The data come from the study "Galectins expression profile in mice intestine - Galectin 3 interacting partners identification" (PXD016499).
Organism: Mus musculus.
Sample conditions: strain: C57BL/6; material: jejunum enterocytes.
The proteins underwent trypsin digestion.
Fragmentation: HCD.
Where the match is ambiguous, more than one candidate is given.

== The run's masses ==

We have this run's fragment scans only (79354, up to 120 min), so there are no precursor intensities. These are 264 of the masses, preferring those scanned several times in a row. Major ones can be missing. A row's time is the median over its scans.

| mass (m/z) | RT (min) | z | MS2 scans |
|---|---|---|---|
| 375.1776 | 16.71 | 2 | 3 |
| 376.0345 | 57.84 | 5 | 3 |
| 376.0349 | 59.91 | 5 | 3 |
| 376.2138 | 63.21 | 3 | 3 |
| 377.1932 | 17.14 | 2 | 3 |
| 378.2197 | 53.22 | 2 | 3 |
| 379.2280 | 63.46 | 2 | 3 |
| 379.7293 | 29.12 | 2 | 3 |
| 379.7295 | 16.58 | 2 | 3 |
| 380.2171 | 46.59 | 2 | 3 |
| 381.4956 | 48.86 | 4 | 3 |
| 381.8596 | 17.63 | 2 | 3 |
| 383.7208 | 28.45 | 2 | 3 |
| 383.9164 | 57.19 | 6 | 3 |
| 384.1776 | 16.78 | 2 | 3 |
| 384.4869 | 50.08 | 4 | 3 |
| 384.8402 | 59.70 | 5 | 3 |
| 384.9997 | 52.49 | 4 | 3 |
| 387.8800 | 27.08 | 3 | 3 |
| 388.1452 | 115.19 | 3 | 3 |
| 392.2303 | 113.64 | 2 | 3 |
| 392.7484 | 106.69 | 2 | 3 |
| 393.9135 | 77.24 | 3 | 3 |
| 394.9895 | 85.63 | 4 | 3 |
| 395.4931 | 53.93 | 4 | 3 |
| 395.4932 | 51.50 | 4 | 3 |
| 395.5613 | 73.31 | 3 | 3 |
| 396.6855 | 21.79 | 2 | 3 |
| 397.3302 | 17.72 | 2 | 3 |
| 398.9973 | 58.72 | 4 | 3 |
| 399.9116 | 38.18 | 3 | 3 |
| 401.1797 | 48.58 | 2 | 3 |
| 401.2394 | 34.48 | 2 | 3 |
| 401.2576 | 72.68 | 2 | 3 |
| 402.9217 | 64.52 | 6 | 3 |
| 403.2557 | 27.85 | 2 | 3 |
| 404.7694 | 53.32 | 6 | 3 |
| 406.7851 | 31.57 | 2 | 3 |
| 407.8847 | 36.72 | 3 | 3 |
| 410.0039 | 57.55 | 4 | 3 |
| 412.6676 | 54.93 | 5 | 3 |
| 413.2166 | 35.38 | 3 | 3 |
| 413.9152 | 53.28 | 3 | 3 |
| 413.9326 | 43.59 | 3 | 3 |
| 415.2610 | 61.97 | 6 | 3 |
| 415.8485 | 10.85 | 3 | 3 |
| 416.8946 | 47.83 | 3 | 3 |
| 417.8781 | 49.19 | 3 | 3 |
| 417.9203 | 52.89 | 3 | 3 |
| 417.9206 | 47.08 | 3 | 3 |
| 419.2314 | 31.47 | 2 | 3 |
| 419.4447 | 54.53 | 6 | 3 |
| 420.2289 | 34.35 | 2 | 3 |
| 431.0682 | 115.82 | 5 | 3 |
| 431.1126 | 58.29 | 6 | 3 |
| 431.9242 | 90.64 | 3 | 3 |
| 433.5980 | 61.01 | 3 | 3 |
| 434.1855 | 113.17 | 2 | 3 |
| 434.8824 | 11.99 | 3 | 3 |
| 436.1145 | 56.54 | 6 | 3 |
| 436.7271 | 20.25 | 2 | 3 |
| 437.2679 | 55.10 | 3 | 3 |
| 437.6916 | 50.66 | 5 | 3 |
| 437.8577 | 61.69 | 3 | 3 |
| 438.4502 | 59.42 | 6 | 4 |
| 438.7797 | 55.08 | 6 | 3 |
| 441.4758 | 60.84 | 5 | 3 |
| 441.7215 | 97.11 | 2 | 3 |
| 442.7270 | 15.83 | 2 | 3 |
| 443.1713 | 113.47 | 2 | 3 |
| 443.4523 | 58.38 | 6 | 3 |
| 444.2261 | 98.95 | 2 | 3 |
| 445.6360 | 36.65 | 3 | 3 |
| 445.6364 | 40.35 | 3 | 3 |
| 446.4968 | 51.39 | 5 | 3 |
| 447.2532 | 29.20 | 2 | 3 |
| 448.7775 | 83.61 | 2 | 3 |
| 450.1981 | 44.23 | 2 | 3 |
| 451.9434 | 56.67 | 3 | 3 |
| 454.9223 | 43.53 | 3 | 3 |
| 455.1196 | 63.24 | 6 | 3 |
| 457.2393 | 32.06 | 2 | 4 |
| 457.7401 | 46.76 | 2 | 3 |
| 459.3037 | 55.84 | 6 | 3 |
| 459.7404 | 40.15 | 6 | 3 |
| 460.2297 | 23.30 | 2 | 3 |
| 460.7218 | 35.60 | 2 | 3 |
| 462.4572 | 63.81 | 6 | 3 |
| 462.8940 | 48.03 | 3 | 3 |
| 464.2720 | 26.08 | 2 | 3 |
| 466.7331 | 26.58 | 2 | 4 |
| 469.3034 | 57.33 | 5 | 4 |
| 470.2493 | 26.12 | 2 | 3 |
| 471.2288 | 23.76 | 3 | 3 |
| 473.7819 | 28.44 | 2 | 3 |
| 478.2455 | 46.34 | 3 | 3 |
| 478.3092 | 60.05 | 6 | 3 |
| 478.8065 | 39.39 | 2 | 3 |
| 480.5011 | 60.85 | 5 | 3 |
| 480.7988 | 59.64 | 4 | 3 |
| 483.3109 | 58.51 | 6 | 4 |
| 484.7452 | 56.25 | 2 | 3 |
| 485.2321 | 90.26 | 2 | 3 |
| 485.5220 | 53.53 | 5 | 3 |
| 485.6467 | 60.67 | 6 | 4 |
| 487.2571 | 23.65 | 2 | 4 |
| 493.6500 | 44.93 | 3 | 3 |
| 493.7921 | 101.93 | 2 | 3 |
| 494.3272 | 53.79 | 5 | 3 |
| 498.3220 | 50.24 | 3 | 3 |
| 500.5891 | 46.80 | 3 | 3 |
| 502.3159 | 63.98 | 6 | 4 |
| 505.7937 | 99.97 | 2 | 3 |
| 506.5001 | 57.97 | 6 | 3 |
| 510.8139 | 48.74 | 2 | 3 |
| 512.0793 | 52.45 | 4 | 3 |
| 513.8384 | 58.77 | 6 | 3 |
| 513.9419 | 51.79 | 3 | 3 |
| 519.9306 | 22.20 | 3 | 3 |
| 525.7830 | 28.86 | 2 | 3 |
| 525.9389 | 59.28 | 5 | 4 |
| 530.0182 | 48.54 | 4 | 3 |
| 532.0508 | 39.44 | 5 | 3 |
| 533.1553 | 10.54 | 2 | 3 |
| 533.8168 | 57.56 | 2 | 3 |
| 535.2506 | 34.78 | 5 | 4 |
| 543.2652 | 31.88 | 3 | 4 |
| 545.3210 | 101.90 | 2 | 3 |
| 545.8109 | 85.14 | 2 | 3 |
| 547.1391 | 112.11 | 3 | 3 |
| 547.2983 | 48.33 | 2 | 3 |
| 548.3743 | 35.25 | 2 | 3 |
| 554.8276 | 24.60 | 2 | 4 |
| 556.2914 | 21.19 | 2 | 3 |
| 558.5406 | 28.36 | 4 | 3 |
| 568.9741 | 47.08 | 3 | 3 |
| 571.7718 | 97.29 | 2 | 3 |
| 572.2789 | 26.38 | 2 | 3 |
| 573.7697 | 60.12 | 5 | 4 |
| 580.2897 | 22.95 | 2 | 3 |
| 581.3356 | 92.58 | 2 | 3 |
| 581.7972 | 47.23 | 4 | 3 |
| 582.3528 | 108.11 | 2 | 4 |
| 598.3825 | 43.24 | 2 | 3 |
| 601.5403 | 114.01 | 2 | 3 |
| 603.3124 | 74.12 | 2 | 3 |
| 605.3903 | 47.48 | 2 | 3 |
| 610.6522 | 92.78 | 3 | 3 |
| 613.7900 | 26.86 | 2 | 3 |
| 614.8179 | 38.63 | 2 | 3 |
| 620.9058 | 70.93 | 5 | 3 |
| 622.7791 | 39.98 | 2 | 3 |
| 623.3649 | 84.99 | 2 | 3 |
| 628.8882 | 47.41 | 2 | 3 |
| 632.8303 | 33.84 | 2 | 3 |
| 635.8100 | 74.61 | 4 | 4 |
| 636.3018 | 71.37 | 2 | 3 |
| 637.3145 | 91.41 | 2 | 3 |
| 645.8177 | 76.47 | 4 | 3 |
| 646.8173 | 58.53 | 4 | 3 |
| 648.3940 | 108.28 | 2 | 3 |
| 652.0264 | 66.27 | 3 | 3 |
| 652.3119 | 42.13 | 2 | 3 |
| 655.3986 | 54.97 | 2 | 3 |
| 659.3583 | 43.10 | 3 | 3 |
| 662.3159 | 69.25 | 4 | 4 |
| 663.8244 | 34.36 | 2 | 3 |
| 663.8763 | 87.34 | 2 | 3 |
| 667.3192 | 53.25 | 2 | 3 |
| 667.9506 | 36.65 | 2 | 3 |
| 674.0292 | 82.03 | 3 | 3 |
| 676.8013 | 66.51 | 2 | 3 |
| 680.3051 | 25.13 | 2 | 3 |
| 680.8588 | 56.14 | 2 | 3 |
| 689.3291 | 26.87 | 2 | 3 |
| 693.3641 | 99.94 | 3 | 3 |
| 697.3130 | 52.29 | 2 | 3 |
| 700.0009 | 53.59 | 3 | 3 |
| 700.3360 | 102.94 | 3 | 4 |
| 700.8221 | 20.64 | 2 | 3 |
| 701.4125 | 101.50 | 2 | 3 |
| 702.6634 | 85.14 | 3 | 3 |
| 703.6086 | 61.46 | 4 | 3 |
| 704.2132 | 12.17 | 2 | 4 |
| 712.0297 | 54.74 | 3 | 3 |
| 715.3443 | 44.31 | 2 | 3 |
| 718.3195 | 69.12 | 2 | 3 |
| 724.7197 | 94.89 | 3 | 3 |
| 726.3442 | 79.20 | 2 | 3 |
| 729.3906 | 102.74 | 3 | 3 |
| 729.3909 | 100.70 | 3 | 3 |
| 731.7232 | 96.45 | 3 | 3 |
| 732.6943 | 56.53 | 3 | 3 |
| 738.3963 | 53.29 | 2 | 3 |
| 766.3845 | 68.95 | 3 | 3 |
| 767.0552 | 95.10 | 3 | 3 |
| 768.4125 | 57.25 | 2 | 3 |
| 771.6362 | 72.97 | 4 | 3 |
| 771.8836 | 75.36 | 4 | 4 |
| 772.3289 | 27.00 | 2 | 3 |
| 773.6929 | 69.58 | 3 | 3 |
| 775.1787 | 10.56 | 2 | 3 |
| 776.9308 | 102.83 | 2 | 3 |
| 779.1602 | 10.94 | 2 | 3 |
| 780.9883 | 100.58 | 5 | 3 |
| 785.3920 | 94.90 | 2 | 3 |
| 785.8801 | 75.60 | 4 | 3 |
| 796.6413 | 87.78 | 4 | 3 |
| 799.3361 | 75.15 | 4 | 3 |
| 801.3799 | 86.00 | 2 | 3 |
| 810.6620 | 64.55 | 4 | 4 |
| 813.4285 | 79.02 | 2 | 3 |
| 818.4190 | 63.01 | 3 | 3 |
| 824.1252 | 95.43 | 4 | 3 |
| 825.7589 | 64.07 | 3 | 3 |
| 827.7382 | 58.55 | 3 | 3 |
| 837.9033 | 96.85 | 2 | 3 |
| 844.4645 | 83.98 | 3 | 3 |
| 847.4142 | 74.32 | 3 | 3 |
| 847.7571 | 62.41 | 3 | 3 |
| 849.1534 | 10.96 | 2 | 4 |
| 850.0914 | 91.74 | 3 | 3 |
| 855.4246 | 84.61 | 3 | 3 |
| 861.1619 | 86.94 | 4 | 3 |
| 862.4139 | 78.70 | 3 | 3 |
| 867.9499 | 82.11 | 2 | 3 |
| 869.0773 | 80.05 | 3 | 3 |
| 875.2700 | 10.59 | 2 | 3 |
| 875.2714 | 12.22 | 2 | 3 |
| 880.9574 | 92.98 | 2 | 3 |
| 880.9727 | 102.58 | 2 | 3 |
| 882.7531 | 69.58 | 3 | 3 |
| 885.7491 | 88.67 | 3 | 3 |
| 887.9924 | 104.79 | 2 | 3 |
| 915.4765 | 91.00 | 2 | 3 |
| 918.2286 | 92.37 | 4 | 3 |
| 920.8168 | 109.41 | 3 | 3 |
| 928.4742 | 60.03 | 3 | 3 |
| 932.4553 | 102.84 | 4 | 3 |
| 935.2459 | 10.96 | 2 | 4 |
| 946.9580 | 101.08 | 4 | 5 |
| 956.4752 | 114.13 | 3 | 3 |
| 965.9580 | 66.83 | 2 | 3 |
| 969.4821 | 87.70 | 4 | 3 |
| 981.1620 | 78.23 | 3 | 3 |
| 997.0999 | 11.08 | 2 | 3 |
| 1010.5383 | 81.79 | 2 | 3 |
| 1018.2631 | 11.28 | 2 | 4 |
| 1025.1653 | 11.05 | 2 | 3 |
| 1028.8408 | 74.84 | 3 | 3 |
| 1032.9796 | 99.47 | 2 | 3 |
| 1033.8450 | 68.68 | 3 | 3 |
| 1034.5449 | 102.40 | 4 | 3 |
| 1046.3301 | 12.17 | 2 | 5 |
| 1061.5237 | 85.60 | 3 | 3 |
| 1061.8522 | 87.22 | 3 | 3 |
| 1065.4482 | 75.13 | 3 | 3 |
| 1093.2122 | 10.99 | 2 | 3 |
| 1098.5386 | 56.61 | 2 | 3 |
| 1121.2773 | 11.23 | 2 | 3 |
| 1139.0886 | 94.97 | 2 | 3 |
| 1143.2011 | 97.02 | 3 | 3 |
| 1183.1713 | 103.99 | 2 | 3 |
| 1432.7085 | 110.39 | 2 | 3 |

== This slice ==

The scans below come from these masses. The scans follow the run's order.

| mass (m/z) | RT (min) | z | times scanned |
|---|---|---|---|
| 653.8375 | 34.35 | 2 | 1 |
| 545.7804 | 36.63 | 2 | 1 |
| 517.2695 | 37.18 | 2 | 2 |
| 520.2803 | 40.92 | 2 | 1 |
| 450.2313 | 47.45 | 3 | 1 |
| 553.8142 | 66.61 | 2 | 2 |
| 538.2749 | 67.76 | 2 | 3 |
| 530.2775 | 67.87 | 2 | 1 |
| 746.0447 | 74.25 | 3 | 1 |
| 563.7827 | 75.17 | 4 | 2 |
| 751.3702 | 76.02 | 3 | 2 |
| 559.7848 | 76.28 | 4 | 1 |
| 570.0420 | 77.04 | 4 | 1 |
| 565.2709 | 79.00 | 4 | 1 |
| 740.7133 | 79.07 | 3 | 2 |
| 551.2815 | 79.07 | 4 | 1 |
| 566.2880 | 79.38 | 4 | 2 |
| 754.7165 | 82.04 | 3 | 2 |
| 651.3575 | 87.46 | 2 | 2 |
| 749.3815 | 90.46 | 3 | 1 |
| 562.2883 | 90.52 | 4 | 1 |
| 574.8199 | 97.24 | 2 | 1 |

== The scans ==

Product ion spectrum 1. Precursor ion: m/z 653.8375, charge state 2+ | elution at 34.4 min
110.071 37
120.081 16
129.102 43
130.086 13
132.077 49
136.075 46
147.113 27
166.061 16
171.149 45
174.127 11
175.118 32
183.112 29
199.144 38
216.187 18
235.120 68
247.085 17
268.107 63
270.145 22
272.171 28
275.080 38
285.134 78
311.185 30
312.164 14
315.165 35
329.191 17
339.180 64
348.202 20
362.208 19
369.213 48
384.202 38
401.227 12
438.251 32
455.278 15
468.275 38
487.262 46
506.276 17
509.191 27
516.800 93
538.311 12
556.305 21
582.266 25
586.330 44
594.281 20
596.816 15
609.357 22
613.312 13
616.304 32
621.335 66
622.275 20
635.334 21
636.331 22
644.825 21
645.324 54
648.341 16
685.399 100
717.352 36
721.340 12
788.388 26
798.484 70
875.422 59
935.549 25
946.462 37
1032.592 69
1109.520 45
Fragment annotation:
110.07	immonium H
175.12	y1
247.09	a2
275.08	b2
312.16	y3-NH3
329.19	y3
348.20	internal PHI
468.28	y9^2
487.26	y5
509.19	b4
516.80	y10^2
586.33	y6
594.28	a5
596.82	y11^2
622.28	b5
644.83	prec-H2O^2
645.32	prec-NH3^2
685.40	y7
721.34	b6
798.48	y8
1032.59	y10
Peptide: NC(cam)PHIVVGTPGR, probability 99%

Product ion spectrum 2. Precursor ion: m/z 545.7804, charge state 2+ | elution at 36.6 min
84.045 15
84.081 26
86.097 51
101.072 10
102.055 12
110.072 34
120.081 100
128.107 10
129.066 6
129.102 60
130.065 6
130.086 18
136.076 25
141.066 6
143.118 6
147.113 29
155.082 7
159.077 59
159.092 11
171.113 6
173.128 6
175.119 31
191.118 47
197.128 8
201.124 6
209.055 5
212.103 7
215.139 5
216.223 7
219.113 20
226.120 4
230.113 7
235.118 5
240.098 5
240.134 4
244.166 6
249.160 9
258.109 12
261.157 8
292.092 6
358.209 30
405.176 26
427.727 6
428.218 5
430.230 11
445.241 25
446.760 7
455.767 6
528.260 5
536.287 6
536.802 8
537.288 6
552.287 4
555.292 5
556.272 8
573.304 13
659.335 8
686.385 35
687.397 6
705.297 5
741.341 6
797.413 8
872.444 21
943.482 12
Fragment annotation:
84.05	immonium Q-NH3
84.08	immonium K-NH3
86.10	immonium L/I
101.07	immonium Q
120.08	immonium F
129.10	y1-H2O
130.09	y1-NH3
147.11	y1
191.12	a2
212.10	internal PN
219.11	b2
230.11	internal AE(cam)-CO
240.10	internal AE(cam)-H2O
258.11	internal AE(cam)
261.16	y2
358.21	y3
405.18	b3
427.73	y7-H2O^2
428.22	y4-NH3
445.24	y4
555.29	y5-H2O
556.27	y5-NH3
573.30	y5
686.39	y6
872.44	y7
943.48	y8
Peptide: FAE(cam)LQSPNK, probability 90%

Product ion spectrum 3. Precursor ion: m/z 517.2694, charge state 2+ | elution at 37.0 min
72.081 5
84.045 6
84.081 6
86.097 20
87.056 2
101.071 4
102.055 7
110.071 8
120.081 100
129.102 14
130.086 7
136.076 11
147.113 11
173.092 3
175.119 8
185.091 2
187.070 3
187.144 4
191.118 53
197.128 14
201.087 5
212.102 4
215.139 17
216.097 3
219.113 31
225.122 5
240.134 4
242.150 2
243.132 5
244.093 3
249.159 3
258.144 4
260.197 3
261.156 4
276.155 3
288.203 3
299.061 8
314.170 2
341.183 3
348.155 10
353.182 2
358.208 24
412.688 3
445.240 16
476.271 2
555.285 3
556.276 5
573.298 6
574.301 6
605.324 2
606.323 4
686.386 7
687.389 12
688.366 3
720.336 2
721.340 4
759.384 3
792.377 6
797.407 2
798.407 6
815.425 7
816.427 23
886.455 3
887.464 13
Relative to scan 2, the neutral mass is about 57.02 Da lighter. Shared peaks include that scan's b2, y1, y2, y3, y4, y5 and y6. Moved by the same mass: that scan's b3 to 348.16, y7 to 815.43, y8 to 886.46.
Fragment annotation:
84.05	immonium E-H2O
84.08	immonium K-NH3
86.10	immonium L/I
87.06	immonium N
101.07	immonium Q
102.06	immonium E
120.08	immonium F
129.10	y1-H2O
130.09	y1-NH3
147.11	y1
173.09	internal AE-CO
185.09	internal SP
191.12	a2
201.09	internal AE
212.10	internal PN
215.14	internal EL-CO
216.10	internal QS
219.11	b2
225.12	internal EL-H2O
242.15	internal LQ
243.13	internal EL
261.16	y2
314.17	internal AEL
341.18	y3-NH3
348.16	b3
358.21	y3
445.24	y4
555.29	y5-H2O
556.28	y5-NH3
573.30	y5
686.39	y6
797.41	y7-H2O
815.43	y7
886.46	y8
Peptide: FAELQSPNK, probability 99%

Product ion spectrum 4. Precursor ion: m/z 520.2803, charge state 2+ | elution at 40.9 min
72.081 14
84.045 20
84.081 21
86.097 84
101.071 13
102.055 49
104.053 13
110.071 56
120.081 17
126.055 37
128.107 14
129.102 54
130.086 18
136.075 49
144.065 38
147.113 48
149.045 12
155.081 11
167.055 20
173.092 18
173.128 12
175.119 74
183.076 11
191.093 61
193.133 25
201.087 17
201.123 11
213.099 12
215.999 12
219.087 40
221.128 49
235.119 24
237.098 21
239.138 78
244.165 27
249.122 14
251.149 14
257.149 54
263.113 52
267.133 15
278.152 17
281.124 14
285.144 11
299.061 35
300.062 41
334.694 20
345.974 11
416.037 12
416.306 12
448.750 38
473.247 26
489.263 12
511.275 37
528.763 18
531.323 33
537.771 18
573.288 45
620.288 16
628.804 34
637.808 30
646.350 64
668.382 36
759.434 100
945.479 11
Fragment annotation:
84.05	immonium E-H2O
86.10	immonium L/I
101.07	immonium Q
102.06	immonium E
110.07	immonium H
144.07	b1
175.12	y1
263.11	b2-H2O
281.12	b2
448.75	y7^2
511.28	prec-H2O^2
646.35	y5
759.43	y6
Peptide: (ac)-THLTELQR, probability 90%

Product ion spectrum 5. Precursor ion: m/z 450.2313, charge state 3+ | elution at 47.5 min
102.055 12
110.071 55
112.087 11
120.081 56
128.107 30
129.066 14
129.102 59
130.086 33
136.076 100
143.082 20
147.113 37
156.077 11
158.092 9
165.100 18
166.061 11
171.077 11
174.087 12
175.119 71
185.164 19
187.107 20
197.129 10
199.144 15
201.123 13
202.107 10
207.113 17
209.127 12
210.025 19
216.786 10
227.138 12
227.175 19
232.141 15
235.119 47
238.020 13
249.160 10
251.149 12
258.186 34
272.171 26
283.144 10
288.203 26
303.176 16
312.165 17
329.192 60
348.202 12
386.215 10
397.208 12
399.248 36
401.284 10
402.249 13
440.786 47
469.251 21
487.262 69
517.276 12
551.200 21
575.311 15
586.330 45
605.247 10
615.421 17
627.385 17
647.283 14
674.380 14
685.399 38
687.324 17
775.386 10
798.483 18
Compared with scan 1, the neutral mass is about 42.01 Da heavier. Recurring here: scan 1's y1, y3, y5, y6, y7 and y8. Moved by the same mass: scan 1's b4 to 551.20.
Fragment annotation:
110.07	immonium H
112.09	immonium R-NH3
129.07	a1
158.09	y1-NH3
165.10	y3^2
175.12	y1
207.11	y4-NH3^2
232.14	y2
312.17	y3-NH3
329.19	y3
348.20	internal PHI
469.25	y5-H2O
487.26	y5
551.20	b4
586.33	y6
685.40	y7
798.48	y8
Peptide: (ac)-NC(cam)PHIVVGTPGR, probability 90%

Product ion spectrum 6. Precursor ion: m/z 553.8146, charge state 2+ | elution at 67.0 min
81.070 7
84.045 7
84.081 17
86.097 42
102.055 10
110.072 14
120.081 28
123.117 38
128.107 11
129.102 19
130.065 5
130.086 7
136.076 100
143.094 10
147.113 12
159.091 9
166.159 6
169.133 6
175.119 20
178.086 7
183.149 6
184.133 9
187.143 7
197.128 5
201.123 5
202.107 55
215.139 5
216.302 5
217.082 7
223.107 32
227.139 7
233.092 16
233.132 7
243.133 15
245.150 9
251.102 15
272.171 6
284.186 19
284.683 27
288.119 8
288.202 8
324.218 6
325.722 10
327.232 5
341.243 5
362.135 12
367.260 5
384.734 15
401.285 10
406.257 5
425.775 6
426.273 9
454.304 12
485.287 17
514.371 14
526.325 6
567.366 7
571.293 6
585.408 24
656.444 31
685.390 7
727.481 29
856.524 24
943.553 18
Fragment annotation:
84.05	immonium E-H2O
86.10	immonium L/I
102.06	immonium E
136.08	immonium Y
175.12	y1
217.08	internal SE
223.11	a2
233.09	b2-H2O
251.10	b2
288.12	internal SEA
288.20	y2
362.14	b3-H2O
401.29	y3
514.37	y4
585.41	y5
656.44	y6
727.48	y7
856.52	y8
943.55	y9
Peptide: YSEAAALLIR, probability 99%

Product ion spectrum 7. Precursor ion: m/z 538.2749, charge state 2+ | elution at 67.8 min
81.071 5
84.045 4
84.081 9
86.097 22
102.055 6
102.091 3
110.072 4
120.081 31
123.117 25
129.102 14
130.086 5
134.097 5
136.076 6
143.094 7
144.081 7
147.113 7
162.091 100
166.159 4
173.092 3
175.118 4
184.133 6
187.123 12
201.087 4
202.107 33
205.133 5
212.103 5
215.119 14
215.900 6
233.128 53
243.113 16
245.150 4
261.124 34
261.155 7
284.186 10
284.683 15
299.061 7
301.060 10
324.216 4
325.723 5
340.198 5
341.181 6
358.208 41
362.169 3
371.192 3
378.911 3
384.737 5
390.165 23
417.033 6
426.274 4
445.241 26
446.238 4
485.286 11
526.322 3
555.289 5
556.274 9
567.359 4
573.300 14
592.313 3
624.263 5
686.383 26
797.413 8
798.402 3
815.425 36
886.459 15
Against scan 2, the neutral mass is about 15.01 Da lighter. Shared peaks include scan 2's y1, y2, y3, y4, y5 and y6. Moved by the same mass: that scan's b3 to 390.17.
Fragment annotation:
84.05	immonium E-H2O
84.08	immonium K-NH3
86.10	immonium L/I
102.06	immonium E
120.08	immonium F
129.10	y1-H2O
130.09	y1-NH3
147.11	y1
162.09	a1
173.09	internal AE-CO
201.09	internal AE
212.10	internal PN
233.13	a2
243.11	b2-H2O
261.12	b2
261.16	y2
340.20	y3-H2O
341.18	y3-NH3
358.21	y3
362.17	a3
371.19	internal ELQ
390.17	b3
445.24	y4
555.29	y5-H2O
556.27	y5-NH3
573.30	y5
686.38	y6
797.41	y7-H2O
798.40	y7-NH3
815.43	y7
886.46	y8
Peptide: (ac)-FAELQSPNK, probability 85%

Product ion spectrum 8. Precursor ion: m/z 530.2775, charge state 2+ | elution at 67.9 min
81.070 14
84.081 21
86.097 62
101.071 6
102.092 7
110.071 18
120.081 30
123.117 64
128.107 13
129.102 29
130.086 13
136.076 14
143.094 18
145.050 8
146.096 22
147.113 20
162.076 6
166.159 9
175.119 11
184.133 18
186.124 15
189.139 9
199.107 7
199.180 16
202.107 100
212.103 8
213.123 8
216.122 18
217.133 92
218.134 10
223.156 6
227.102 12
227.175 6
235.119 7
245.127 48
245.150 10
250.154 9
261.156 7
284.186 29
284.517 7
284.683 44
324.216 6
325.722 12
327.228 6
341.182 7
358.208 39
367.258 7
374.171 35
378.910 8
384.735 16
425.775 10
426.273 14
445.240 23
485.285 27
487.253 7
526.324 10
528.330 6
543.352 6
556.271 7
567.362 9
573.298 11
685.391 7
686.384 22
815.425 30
Relative to scan 3, this peptide measures about 26.02 Da heavier. The peaks in common include scan 3's y1, y2, y3, y4, y5, y6 and y7. Shifted by that mass: scan 3's b2 to 245.13, b3 to 374.17.
Fragment annotation:
84.08	immonium K-NH3
86.10	immonium L/I
101.07	immonium Q
120.08	immonium F
129.10	y1-H2O
130.09	y1-NH3
146.10	a1
147.11	y1
217.13	a2
218.13	a2 isotope
245.13	b2
261.16	y2
341.18	y3-NH3
358.21	y3
374.17	b3
445.24	y4
487.25	b4
556.27	y5-NH3
573.30	y5
686.38	y6
815.43	y7
Peptide: (+26)-FAELQSPNK, probability 85%

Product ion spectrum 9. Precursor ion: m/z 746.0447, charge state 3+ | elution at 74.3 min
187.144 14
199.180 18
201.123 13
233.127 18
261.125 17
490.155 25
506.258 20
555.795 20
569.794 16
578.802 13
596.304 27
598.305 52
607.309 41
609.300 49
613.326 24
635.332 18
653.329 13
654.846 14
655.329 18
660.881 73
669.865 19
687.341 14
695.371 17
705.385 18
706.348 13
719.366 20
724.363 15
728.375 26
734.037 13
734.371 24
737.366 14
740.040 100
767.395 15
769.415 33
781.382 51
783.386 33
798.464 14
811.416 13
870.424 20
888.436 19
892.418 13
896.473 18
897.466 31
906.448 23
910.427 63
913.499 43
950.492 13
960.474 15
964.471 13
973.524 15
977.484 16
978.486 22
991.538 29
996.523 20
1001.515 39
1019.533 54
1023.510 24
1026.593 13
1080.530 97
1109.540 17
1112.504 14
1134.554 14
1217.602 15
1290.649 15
Fragment annotation:
201.12	y2-NH3
233.13	internal YP-CO
261.13	internal YP
506.26	y6
569.79	b9-H2O^2
578.80	b9^2
598.31	b10-H2O^2
607.31	b10^2
609.30	y13^2
653.33	y7
654.85	b11-H2O^2
706.35	y8-H2O
719.37	b12-H2O^2
724.36	y8
728.38	b12^2
740.04	prec-H2O^3
781.38	y9
888.44	b7-H2O
892.42	y10-H2O
906.45	b7
910.43	y10
991.54	a8
1001.52	b8-H2O
1019.53	b8
1023.51	y11
1080.53	y12
1217.60	y13
Peptide: W(ox)RYPSLSLHGIEGAFSGSGAK, probability 35%

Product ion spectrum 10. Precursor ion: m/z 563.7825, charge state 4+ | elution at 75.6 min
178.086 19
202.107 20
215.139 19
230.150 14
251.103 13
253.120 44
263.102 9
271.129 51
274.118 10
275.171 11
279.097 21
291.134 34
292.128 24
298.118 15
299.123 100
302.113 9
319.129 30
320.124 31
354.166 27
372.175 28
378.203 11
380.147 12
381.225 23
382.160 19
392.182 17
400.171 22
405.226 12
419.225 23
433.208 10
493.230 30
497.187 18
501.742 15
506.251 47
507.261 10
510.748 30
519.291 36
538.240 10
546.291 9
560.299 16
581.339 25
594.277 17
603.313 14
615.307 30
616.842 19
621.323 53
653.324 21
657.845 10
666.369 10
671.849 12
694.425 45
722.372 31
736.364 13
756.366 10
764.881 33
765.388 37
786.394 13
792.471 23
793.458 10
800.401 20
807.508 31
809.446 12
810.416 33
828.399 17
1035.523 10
Fragment annotation:
275.17	y3
419.23	y5
538.24	b3
615.31	b10^2
653.32	y7
671.85	b11^2
736.36	b12^2
756.37	b13-NH3^2
764.88	b13^2
765.39	b13^2 isotope
800.40	b14^2
1035.52	b8
Peptide: W(diox)RYPSLSLHGIEGAFSGSGAK, probability 85%

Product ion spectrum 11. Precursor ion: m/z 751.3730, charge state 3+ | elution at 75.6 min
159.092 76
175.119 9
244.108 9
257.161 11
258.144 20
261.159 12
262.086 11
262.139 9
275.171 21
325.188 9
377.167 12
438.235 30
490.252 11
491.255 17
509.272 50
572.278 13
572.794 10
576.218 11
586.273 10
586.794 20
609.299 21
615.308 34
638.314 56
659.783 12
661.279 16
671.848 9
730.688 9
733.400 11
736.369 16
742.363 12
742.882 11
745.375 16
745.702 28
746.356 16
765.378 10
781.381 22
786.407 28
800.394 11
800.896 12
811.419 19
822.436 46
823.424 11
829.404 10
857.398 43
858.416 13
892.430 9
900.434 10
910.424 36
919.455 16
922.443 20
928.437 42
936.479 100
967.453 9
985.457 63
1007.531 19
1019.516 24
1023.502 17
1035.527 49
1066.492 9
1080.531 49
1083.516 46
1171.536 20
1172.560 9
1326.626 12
Fragment annotation:
159.09	immonium W
257.16	y3-H2O
258.14	y3-NH3
275.17	y3
586.79	b9^2
609.30	y13^2
615.31	b10^2
671.85	b11^2
736.37	b12^2
745.38	prec-H2O^3
745.70	prec-NH3^3
781.38	y9
800.39	b14^2
800.90	y17-NH3^2
910.42	y10
922.44	b7
1007.53	a8
1023.50	y11
1035.53	b8
1080.53	y12
Peptide: W(diox)RYPSLSLHGIEGAFSGSGAK, probability 30%

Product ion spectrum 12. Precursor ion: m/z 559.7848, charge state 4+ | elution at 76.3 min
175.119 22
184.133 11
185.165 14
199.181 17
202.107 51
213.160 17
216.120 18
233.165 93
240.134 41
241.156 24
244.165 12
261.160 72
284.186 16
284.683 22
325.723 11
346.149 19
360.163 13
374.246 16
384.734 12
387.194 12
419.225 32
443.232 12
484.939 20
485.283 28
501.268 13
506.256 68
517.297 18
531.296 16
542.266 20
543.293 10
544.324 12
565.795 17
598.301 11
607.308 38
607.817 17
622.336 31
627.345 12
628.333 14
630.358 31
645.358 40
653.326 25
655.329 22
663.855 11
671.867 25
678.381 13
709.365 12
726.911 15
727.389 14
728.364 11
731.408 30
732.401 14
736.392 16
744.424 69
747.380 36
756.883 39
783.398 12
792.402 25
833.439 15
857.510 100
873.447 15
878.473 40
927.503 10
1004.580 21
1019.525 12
Fragment annotation:
419.23	y5
501.27	b8-H2O^2
506.26	y6
598.30	b10-H2O^2
607.31	b10^2
653.33	y7
663.86	b11^2
756.88	b13^2
783.40	b14-H2O^2
792.40	b14^2
1019.53	b8
Peptide: W(ox)RYPSLSLHGIEGAFSGSGAK, probability 35%

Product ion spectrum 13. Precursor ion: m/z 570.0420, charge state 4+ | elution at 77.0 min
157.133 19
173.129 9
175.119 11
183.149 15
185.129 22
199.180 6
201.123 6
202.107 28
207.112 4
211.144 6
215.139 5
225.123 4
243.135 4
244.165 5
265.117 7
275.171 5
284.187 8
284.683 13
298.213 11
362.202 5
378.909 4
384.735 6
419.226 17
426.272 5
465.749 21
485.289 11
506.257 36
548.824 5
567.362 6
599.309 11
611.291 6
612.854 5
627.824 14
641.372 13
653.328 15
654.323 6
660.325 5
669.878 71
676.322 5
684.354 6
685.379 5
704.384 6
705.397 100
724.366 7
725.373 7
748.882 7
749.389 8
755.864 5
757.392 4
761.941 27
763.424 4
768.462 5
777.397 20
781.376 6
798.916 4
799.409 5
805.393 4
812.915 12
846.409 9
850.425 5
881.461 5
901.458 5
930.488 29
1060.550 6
Relative to scan 10, the neutral mass is about 25.04 Da heavier. Recurring here: scan 10's y3, y5 and y7. Moved by the same mass, divided by the ion's charge: that scan's b8 to 1060.55, b10^2 to 627.82, b11^2 to 684.35, b12^2 to 748.88, b13^2 to 777.40.
Fragment annotation:
201.12	y2-NH3
275.17	y3
362.20	y4
419.23	y5
506.26	y6
599.31	b9^2
627.82	b10^2
653.33	y7
660.33	b4
684.35	b11^2
724.37	y8
748.88	b12^2
749.39	b12^2 isotope
757.39	y16-NH3^2
777.40	b13^2
781.38	y9
812.92	b14^2
1060.55	b8
Peptide: (cam)-WRYPSLSLHGIEGAFSGSGAK, probability 60%

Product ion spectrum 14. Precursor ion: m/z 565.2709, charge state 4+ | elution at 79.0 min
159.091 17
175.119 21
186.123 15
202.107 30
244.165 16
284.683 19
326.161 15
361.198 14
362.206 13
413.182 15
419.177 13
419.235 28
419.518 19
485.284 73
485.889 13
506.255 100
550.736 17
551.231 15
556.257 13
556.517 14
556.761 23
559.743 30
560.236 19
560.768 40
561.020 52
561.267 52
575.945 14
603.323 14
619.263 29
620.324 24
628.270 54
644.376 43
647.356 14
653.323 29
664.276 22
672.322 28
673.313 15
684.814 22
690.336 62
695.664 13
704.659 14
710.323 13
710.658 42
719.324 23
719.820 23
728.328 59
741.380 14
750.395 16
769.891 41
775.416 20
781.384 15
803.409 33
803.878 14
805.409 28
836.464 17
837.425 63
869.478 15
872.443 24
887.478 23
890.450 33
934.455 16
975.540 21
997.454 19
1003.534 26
Fragment annotation:
159.09	immonium W
326.16	b2-NH3
362.21	y4
485.89	y15^3
506.26	b3
550.74	y12-H2O^2
551.23	y12-NH3^2
559.74	y12^2
560.77	prec-H2O^4
561.02	prec-NH3^4
561.27	prec-NH3^4 isotope
619.26	y13-H2O^2
628.27	y13^2
653.32	y7
672.32	b5-H2O
673.31	b5-NH3
684.81	y14^2
690.34	b5
704.66	b20^3
719.32	y15-H2O^2
719.82	y15-NH3^2
728.33	y15^2
781.38	y9
803.41	b6
872.44	b7-H2O
890.45	b7
975.54	a8
1003.53	b8
Peptide: WRYPSLSLHGIEGAFSGSGAK with a calcium ion in place of two protons (+37.947 Da) (unlocalised), probability 90%

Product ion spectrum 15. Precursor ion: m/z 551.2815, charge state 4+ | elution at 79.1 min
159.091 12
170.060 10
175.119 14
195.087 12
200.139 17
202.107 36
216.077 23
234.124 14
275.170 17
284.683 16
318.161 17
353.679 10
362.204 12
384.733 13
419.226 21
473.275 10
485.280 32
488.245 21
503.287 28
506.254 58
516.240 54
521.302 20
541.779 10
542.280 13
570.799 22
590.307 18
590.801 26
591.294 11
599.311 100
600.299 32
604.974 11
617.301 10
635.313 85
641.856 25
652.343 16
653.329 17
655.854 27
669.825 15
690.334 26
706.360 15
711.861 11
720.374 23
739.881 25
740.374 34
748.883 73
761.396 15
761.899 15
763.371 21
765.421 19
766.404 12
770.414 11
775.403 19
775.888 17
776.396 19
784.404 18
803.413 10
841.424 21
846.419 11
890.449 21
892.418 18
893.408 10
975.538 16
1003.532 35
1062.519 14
Compared with scan 14, this peptide measures about 55.96 Da lighter. Recurring here: scan 14's b3, b5, b6, b7, b8 and y4. Moved by the same mass, divided by the ion's charge: that scan's y13^2 to 600.30.
Fragment annotation:
159.09	immonium W
195.09	internal HG
200.14	y2-H2O
275.17	y3
318.16	y7^2
353.68	y8^2
362.20	y4
419.23	y5
488.25	y6
506.25	b3
570.80	b9^2
590.31	b10-H2O^2
590.80	b10-NH3^2
591.29	y13-H2O^2
599.31	b10^2
600.30	y13^2
617.30	y7-H2O
635.31	y7
655.85	b11^2
690.33	b5
711.86	b12-NH3^2
720.37	b12^2
739.88	b13-H2O^2
740.37	b13-NH3^2
748.88	b13^2
763.37	y9
775.40	b14-H2O^2
775.89	b14-NH3^2
776.40	b14-NH3^2 isotope
784.40	b14^2
803.41	b6
890.45	b7
892.42	y10
975.54	a8
1003.53	b8
1062.52	y12
Peptide: WRYPSLSLHGIEGAFS(-h2o)GSGAK, probability 85%

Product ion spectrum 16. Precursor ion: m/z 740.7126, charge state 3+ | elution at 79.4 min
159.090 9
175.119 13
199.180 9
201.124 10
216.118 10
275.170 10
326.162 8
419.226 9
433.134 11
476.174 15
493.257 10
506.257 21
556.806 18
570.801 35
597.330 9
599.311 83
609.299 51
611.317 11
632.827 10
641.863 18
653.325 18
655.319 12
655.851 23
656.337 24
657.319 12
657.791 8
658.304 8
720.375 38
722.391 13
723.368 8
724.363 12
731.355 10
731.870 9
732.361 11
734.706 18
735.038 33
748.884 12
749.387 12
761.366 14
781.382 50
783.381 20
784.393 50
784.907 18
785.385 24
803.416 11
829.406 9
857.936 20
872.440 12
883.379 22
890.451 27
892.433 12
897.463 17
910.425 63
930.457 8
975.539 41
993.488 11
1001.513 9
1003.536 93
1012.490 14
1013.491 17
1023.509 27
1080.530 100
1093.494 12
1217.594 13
Relative to scan 15, this peptide measures about 18.02 Da heavier. The peaks in common include that scan's b8, b9^2, b10^2, b11^2, b12^2, b13^2, y3 and y5. Moved by the same mass, divided by the ion's charge: that scan's y7 to 653.33, y9 to 781.38, y10 to 910.43, y12 to 1080.53, y13^2 to 609.30.
Fragment annotation:
159.09	immonium W
201.12	y2-NH3
275.17	y3
326.16	b2-NH3
419.23	y5
570.80	b9^2
599.31	b10^2
609.30	y13^2
653.33	y7
655.85	b11^2
720.38	b12^2
724.36	y8
734.71	prec-H2O^3
735.04	prec-NH3^3
748.88	b13^2
749.39	b13^2 isotope
781.38	y9
803.42	b6
857.94	b15^2
872.44	b7-H2O
890.45	b7
910.43	y10
975.54	a8
1003.54	b8
1023.51	y11
1080.53	y12
1217.59	y13
Peptide: WRYPSLSLHGIEGAFSGSGAK, probability 99%

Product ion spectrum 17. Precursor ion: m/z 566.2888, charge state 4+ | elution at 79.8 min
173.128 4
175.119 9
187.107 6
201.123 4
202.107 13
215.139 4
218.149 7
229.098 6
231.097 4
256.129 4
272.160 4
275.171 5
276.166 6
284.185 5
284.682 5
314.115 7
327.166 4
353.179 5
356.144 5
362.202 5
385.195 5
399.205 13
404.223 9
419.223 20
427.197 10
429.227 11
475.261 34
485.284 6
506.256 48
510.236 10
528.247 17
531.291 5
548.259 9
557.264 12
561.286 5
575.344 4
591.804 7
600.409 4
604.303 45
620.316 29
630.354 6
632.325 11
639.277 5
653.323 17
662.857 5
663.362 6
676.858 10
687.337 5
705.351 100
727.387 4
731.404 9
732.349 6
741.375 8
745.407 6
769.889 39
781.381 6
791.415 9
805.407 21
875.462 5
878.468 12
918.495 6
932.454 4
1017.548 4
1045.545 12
Compared with scan 16, this peptide measures about 42.01 Da heavier. Recurring here: scan 16's y3, y5, y7 and y9. Moved by the same mass, divided by the ion's charge: scan 16's b7 to 932.45, b8 to 1045.55, b9^2 to 591.80, b10^2 to 620.32, b11^2 to 676.86.
Fragment annotation:
201.12	y2-NH3
218.15	y2
229.10	b1
275.17	y3
327.17	y7^2
362.20	y4
385.20	b2
419.22	y5
506.26	y6
548.26	b3
591.80	b9^2
620.32	b10^2
653.32	y7
676.86	b11^2
732.35	b5
741.38	b12^2
769.89	b13^2
781.38	y9
805.41	b14^2
932.45	b7
1017.55	a8
1045.55	b8
Peptide: (ac)-WRYPSLSLHGIEGAFSGSGAK, probability 85%

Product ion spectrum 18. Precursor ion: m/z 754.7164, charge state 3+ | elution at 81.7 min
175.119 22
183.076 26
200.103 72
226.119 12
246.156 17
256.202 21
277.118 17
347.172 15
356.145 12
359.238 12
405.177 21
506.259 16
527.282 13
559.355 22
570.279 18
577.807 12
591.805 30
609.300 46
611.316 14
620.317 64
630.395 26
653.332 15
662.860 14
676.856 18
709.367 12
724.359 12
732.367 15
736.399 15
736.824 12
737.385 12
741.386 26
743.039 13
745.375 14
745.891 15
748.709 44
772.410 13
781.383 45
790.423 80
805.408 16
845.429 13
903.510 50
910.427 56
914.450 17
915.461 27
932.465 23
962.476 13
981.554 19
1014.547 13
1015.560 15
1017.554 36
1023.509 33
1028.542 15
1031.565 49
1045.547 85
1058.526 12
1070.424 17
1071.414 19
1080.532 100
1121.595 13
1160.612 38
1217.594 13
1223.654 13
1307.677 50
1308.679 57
Same neutral mass as scan 17, at another charge, but 2 min later. Recurring here: scan 17's b9^2, b10^2, b11^2, b12^2, b14^2, y6, y7 and y9.
Fragment annotation:
405.18	internal EGAF
506.26	y6
591.81	b9^2
609.30	y13^2
611.32	b10-H2O^2
620.32	b10^2
653.33	y7
676.86	b11^2
709.37	y15^2
724.36	y8
732.37	b12-H2O^2
741.39	b12^2
748.71	prec-H2O^3
781.38	y9
805.41	b14^2
845.43	b6
910.43	y10
914.45	b7-H2O
932.47	b7
1017.55	a8
1023.51	y11
1045.55	b8
1058.53	b20^2
1080.53	y12
1217.59	y13
Peptide: (ac)-WRYPSLSLHGIEGAFSGSGAK, probability 60%

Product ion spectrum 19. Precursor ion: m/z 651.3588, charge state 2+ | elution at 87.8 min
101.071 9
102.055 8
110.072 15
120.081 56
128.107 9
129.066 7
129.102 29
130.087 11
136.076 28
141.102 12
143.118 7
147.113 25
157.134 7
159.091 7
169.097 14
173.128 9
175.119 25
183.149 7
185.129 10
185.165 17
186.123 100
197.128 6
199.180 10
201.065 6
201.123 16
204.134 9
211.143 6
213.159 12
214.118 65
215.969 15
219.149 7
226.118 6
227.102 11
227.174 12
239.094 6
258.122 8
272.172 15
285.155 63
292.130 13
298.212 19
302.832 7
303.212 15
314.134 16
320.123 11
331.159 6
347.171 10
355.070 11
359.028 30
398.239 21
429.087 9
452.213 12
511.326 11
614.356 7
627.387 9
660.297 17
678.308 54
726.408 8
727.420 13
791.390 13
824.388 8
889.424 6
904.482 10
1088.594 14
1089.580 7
Fragment annotation:
102.06	immonium E
129.10	y1-H2O
130.09	y1-NH3
147.11	y1
157.13	internal AI-CO
159.09	immonium W
183.15	internal IP-CO
185.13	internal AI
186.12	a2
199.18	internal IL-CO
211.14	internal IP
214.12	b2
227.10	internal PE
227.17	internal IL
285.16	b3
298.21	internal AIL
314.13	internal PES
347.17	y2-H2O
398.24	b4
452.21	y3
511.33	b5
660.30	y5-H2O
678.31	y5
791.39	y6
904.48	y7
1088.59	y9
Peptide: NVAILIPESW(diox)K, probability 90%

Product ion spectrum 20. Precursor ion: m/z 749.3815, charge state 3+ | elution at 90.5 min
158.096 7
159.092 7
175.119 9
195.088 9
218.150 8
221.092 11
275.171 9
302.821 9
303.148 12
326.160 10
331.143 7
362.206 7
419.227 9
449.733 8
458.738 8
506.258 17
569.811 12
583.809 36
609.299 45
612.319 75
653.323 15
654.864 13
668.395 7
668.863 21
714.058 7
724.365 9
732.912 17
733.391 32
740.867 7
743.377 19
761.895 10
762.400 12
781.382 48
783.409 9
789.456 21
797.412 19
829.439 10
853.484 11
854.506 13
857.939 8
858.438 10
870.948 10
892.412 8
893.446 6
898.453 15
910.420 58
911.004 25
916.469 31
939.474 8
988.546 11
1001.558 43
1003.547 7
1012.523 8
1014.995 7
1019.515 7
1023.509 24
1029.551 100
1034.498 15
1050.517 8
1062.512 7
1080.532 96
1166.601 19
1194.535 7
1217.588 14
Against scan 16, this peptide measures about 26.01 Da heavier. Recurring here: that scan's y7, y8, y9, y10, y11, y12, y13 and y13^2. Moved by the same mass, divided by the ion's charge: scan 16's b6 to 829.44, b7 to 916.47, b8 to 1029.55, b9^2 to 583.81, b10^2 to 612.32.
Fragment annotation:
159.09	immonium W
195.09	internal HG
218.15	y2
275.17	y3
362.21	y4
419.23	y5
449.73	b7-H2O^2
458.74	b7^2
506.26	y6
583.81	b9^2
609.30	y13^2
612.32	b10^2
653.32	y7
668.86	b11^2
724.37	y8
733.39	b12^2
743.38	prec-H2O^3
761.90	b13^2
762.40	b13^2 isotope
781.38	y9
797.41	b14^2
829.44	b6
857.94	y18^2
858.44	y18^2 isotope
870.95	b15^2
892.41	y10-H2O
898.45	b7-H2O
910.42	y10
916.47	b7
939.47	y19^2
1001.56	a8
1012.52	b8-NH3
1015.00	b19^2
1023.51	y11
1029.55	b8
1050.52	b20^2
1062.51	y12-H2O
1080.53	y12
1166.60	b9
1217.59	y13
Peptide: (+26)-WRYPSLSLHGIEGAFSGSGAK, probability 55%

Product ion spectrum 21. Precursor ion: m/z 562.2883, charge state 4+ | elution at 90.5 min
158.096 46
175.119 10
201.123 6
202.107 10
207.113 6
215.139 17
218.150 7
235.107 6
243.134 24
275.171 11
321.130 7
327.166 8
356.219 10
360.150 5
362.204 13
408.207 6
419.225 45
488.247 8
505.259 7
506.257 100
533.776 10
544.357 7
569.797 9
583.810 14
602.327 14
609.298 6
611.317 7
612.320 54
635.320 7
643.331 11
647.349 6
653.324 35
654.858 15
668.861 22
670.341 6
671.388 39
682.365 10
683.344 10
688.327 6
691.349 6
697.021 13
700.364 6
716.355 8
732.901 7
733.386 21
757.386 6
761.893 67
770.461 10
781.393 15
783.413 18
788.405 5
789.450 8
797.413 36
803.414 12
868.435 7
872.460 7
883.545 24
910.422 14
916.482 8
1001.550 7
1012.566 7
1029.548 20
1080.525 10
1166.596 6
Relative to scan 16, this peptide measures about 26.01 Da heavier. The peaks in common include scan 16's y3, y5, y7, y10, y12 and y13^2. Shifted by that mass, divided by the ion's charge: scan 16's b8 to 1029.55, b9^2 to 583.81, b10^2 to 612.32, b11^2 to 668.86, b12^2 to 733.39.
Fragment annotation:
201.12	y2-NH3
207.11	internal FS-CO
215.14	internal IE-CO
218.15	y2
235.11	internal FS
243.13	internal IE
275.17	y3
327.17	y7^2
362.20	y4
419.23	y5
488.25	y6-H2O
506.26	y6
583.81	b9^2
609.30	y13^2
612.32	b10^2
635.32	y7-H2O
653.32	y7
668.86	b11^2
716.36	b5
733.39	b12^2
757.39	y16-NH3^2
761.89	b13^2
788.41	b14-H2O^2
797.41	b14^2
910.42	y10
1001.55	a8
1029.55	b8
1080.53	y12
Peptide: (+26)-WRYPSLSLHGIEGAFSGSGAK, probability 60%

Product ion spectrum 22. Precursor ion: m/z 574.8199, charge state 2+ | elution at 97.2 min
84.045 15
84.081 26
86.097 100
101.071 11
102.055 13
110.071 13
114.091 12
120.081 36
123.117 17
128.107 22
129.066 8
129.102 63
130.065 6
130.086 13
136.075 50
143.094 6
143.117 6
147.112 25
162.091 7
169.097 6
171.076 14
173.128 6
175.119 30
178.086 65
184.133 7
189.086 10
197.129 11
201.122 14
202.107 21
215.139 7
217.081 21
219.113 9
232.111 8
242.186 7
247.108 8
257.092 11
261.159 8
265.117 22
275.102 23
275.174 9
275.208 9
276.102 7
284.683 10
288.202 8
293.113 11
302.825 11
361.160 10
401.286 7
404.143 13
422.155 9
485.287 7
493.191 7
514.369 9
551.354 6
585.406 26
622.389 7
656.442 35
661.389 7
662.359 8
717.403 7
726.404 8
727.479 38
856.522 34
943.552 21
Against scan 6, the neutral mass is about 42.01 Da heavier. The peaks in common include scan 6's y2, y3, y4, y5, y6, y7, y8 and y9. Shifted by that mass: scan 6's b2 to 293.11.
Fragment annotation:
84.05	immonium E-H2O
86.10	immonium L/I
102.06	immonium E
136.08	immonium Y
175.12	y1
178.09	a1
189.09	internal SE-CO
217.08	internal SE
265.12	a2
275.10	b2-H2O
288.20	y2
293.11	b2
401.29	y3
404.14	b3-H2O
422.16	b3
493.19	b4
514.37	y4
585.41	y5
656.44	y6
727.48	y7
856.52	y8
943.55	y9
Peptide: (ac)-YSEAAALLIR, probability 90%

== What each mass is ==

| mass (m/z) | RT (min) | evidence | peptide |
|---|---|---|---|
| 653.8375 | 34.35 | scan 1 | NC(cam)PHIVVGTPGR |
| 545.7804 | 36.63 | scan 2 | FAE(cam)LQSPNK |
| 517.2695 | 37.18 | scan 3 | FAELQSPNK |
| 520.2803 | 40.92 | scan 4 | (ac)-THLTELQR |
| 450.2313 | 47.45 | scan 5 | (ac)-NC(cam)PHIVVGTPGR |
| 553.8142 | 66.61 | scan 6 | YSEAAALLIR |
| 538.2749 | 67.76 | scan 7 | (ac)-FAELQSPNK |
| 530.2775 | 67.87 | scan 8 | (+26)-FAELQSPNK |
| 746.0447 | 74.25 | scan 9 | W(ox)RYPSLSLHGIEGAFSGSGAK (only a guess) |
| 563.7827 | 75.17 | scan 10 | W(diox)RYPSLSLHGIEGAFSGSGAK |
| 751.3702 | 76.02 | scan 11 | W(diox)RYPSLSLHGIEGAFSGSGAK (only a guess) |
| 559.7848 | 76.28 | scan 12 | W(ox)RYPSLSLHGIEGAFSGSGAK (only a guess) |
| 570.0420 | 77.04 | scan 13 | (cam)-WRYPSLSLHGIEGAFSGSGAK (uncertain) |
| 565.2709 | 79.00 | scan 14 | WRYPSLSLHGIEGAFSGSGAK with a calcium ion in place of two protons (+37.947 Da); the site is not settled |
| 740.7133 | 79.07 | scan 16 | WRYPSLSLHGIEGAFSGSGAK |
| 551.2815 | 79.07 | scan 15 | WRYPSLSLHGIEGAFS(-h2o)GSGAK |
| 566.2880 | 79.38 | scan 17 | (ac)-WRYPSLSLHGIEGAFSGSGAK |
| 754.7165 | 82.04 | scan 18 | (ac)-WRYPSLSLHGIEGAFSGSGAK (uncertain) |
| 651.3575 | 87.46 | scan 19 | NVAILIPESW(diox)K |
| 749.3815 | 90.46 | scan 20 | (+26)-WRYPSLSLHGIEGAFSGSGAK (uncertain) |
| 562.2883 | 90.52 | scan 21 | (+26)-WRYPSLSLHGIEGAFSGSGAK (uncertain) |
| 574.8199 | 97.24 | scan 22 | (ac)-YSEAAALLIR |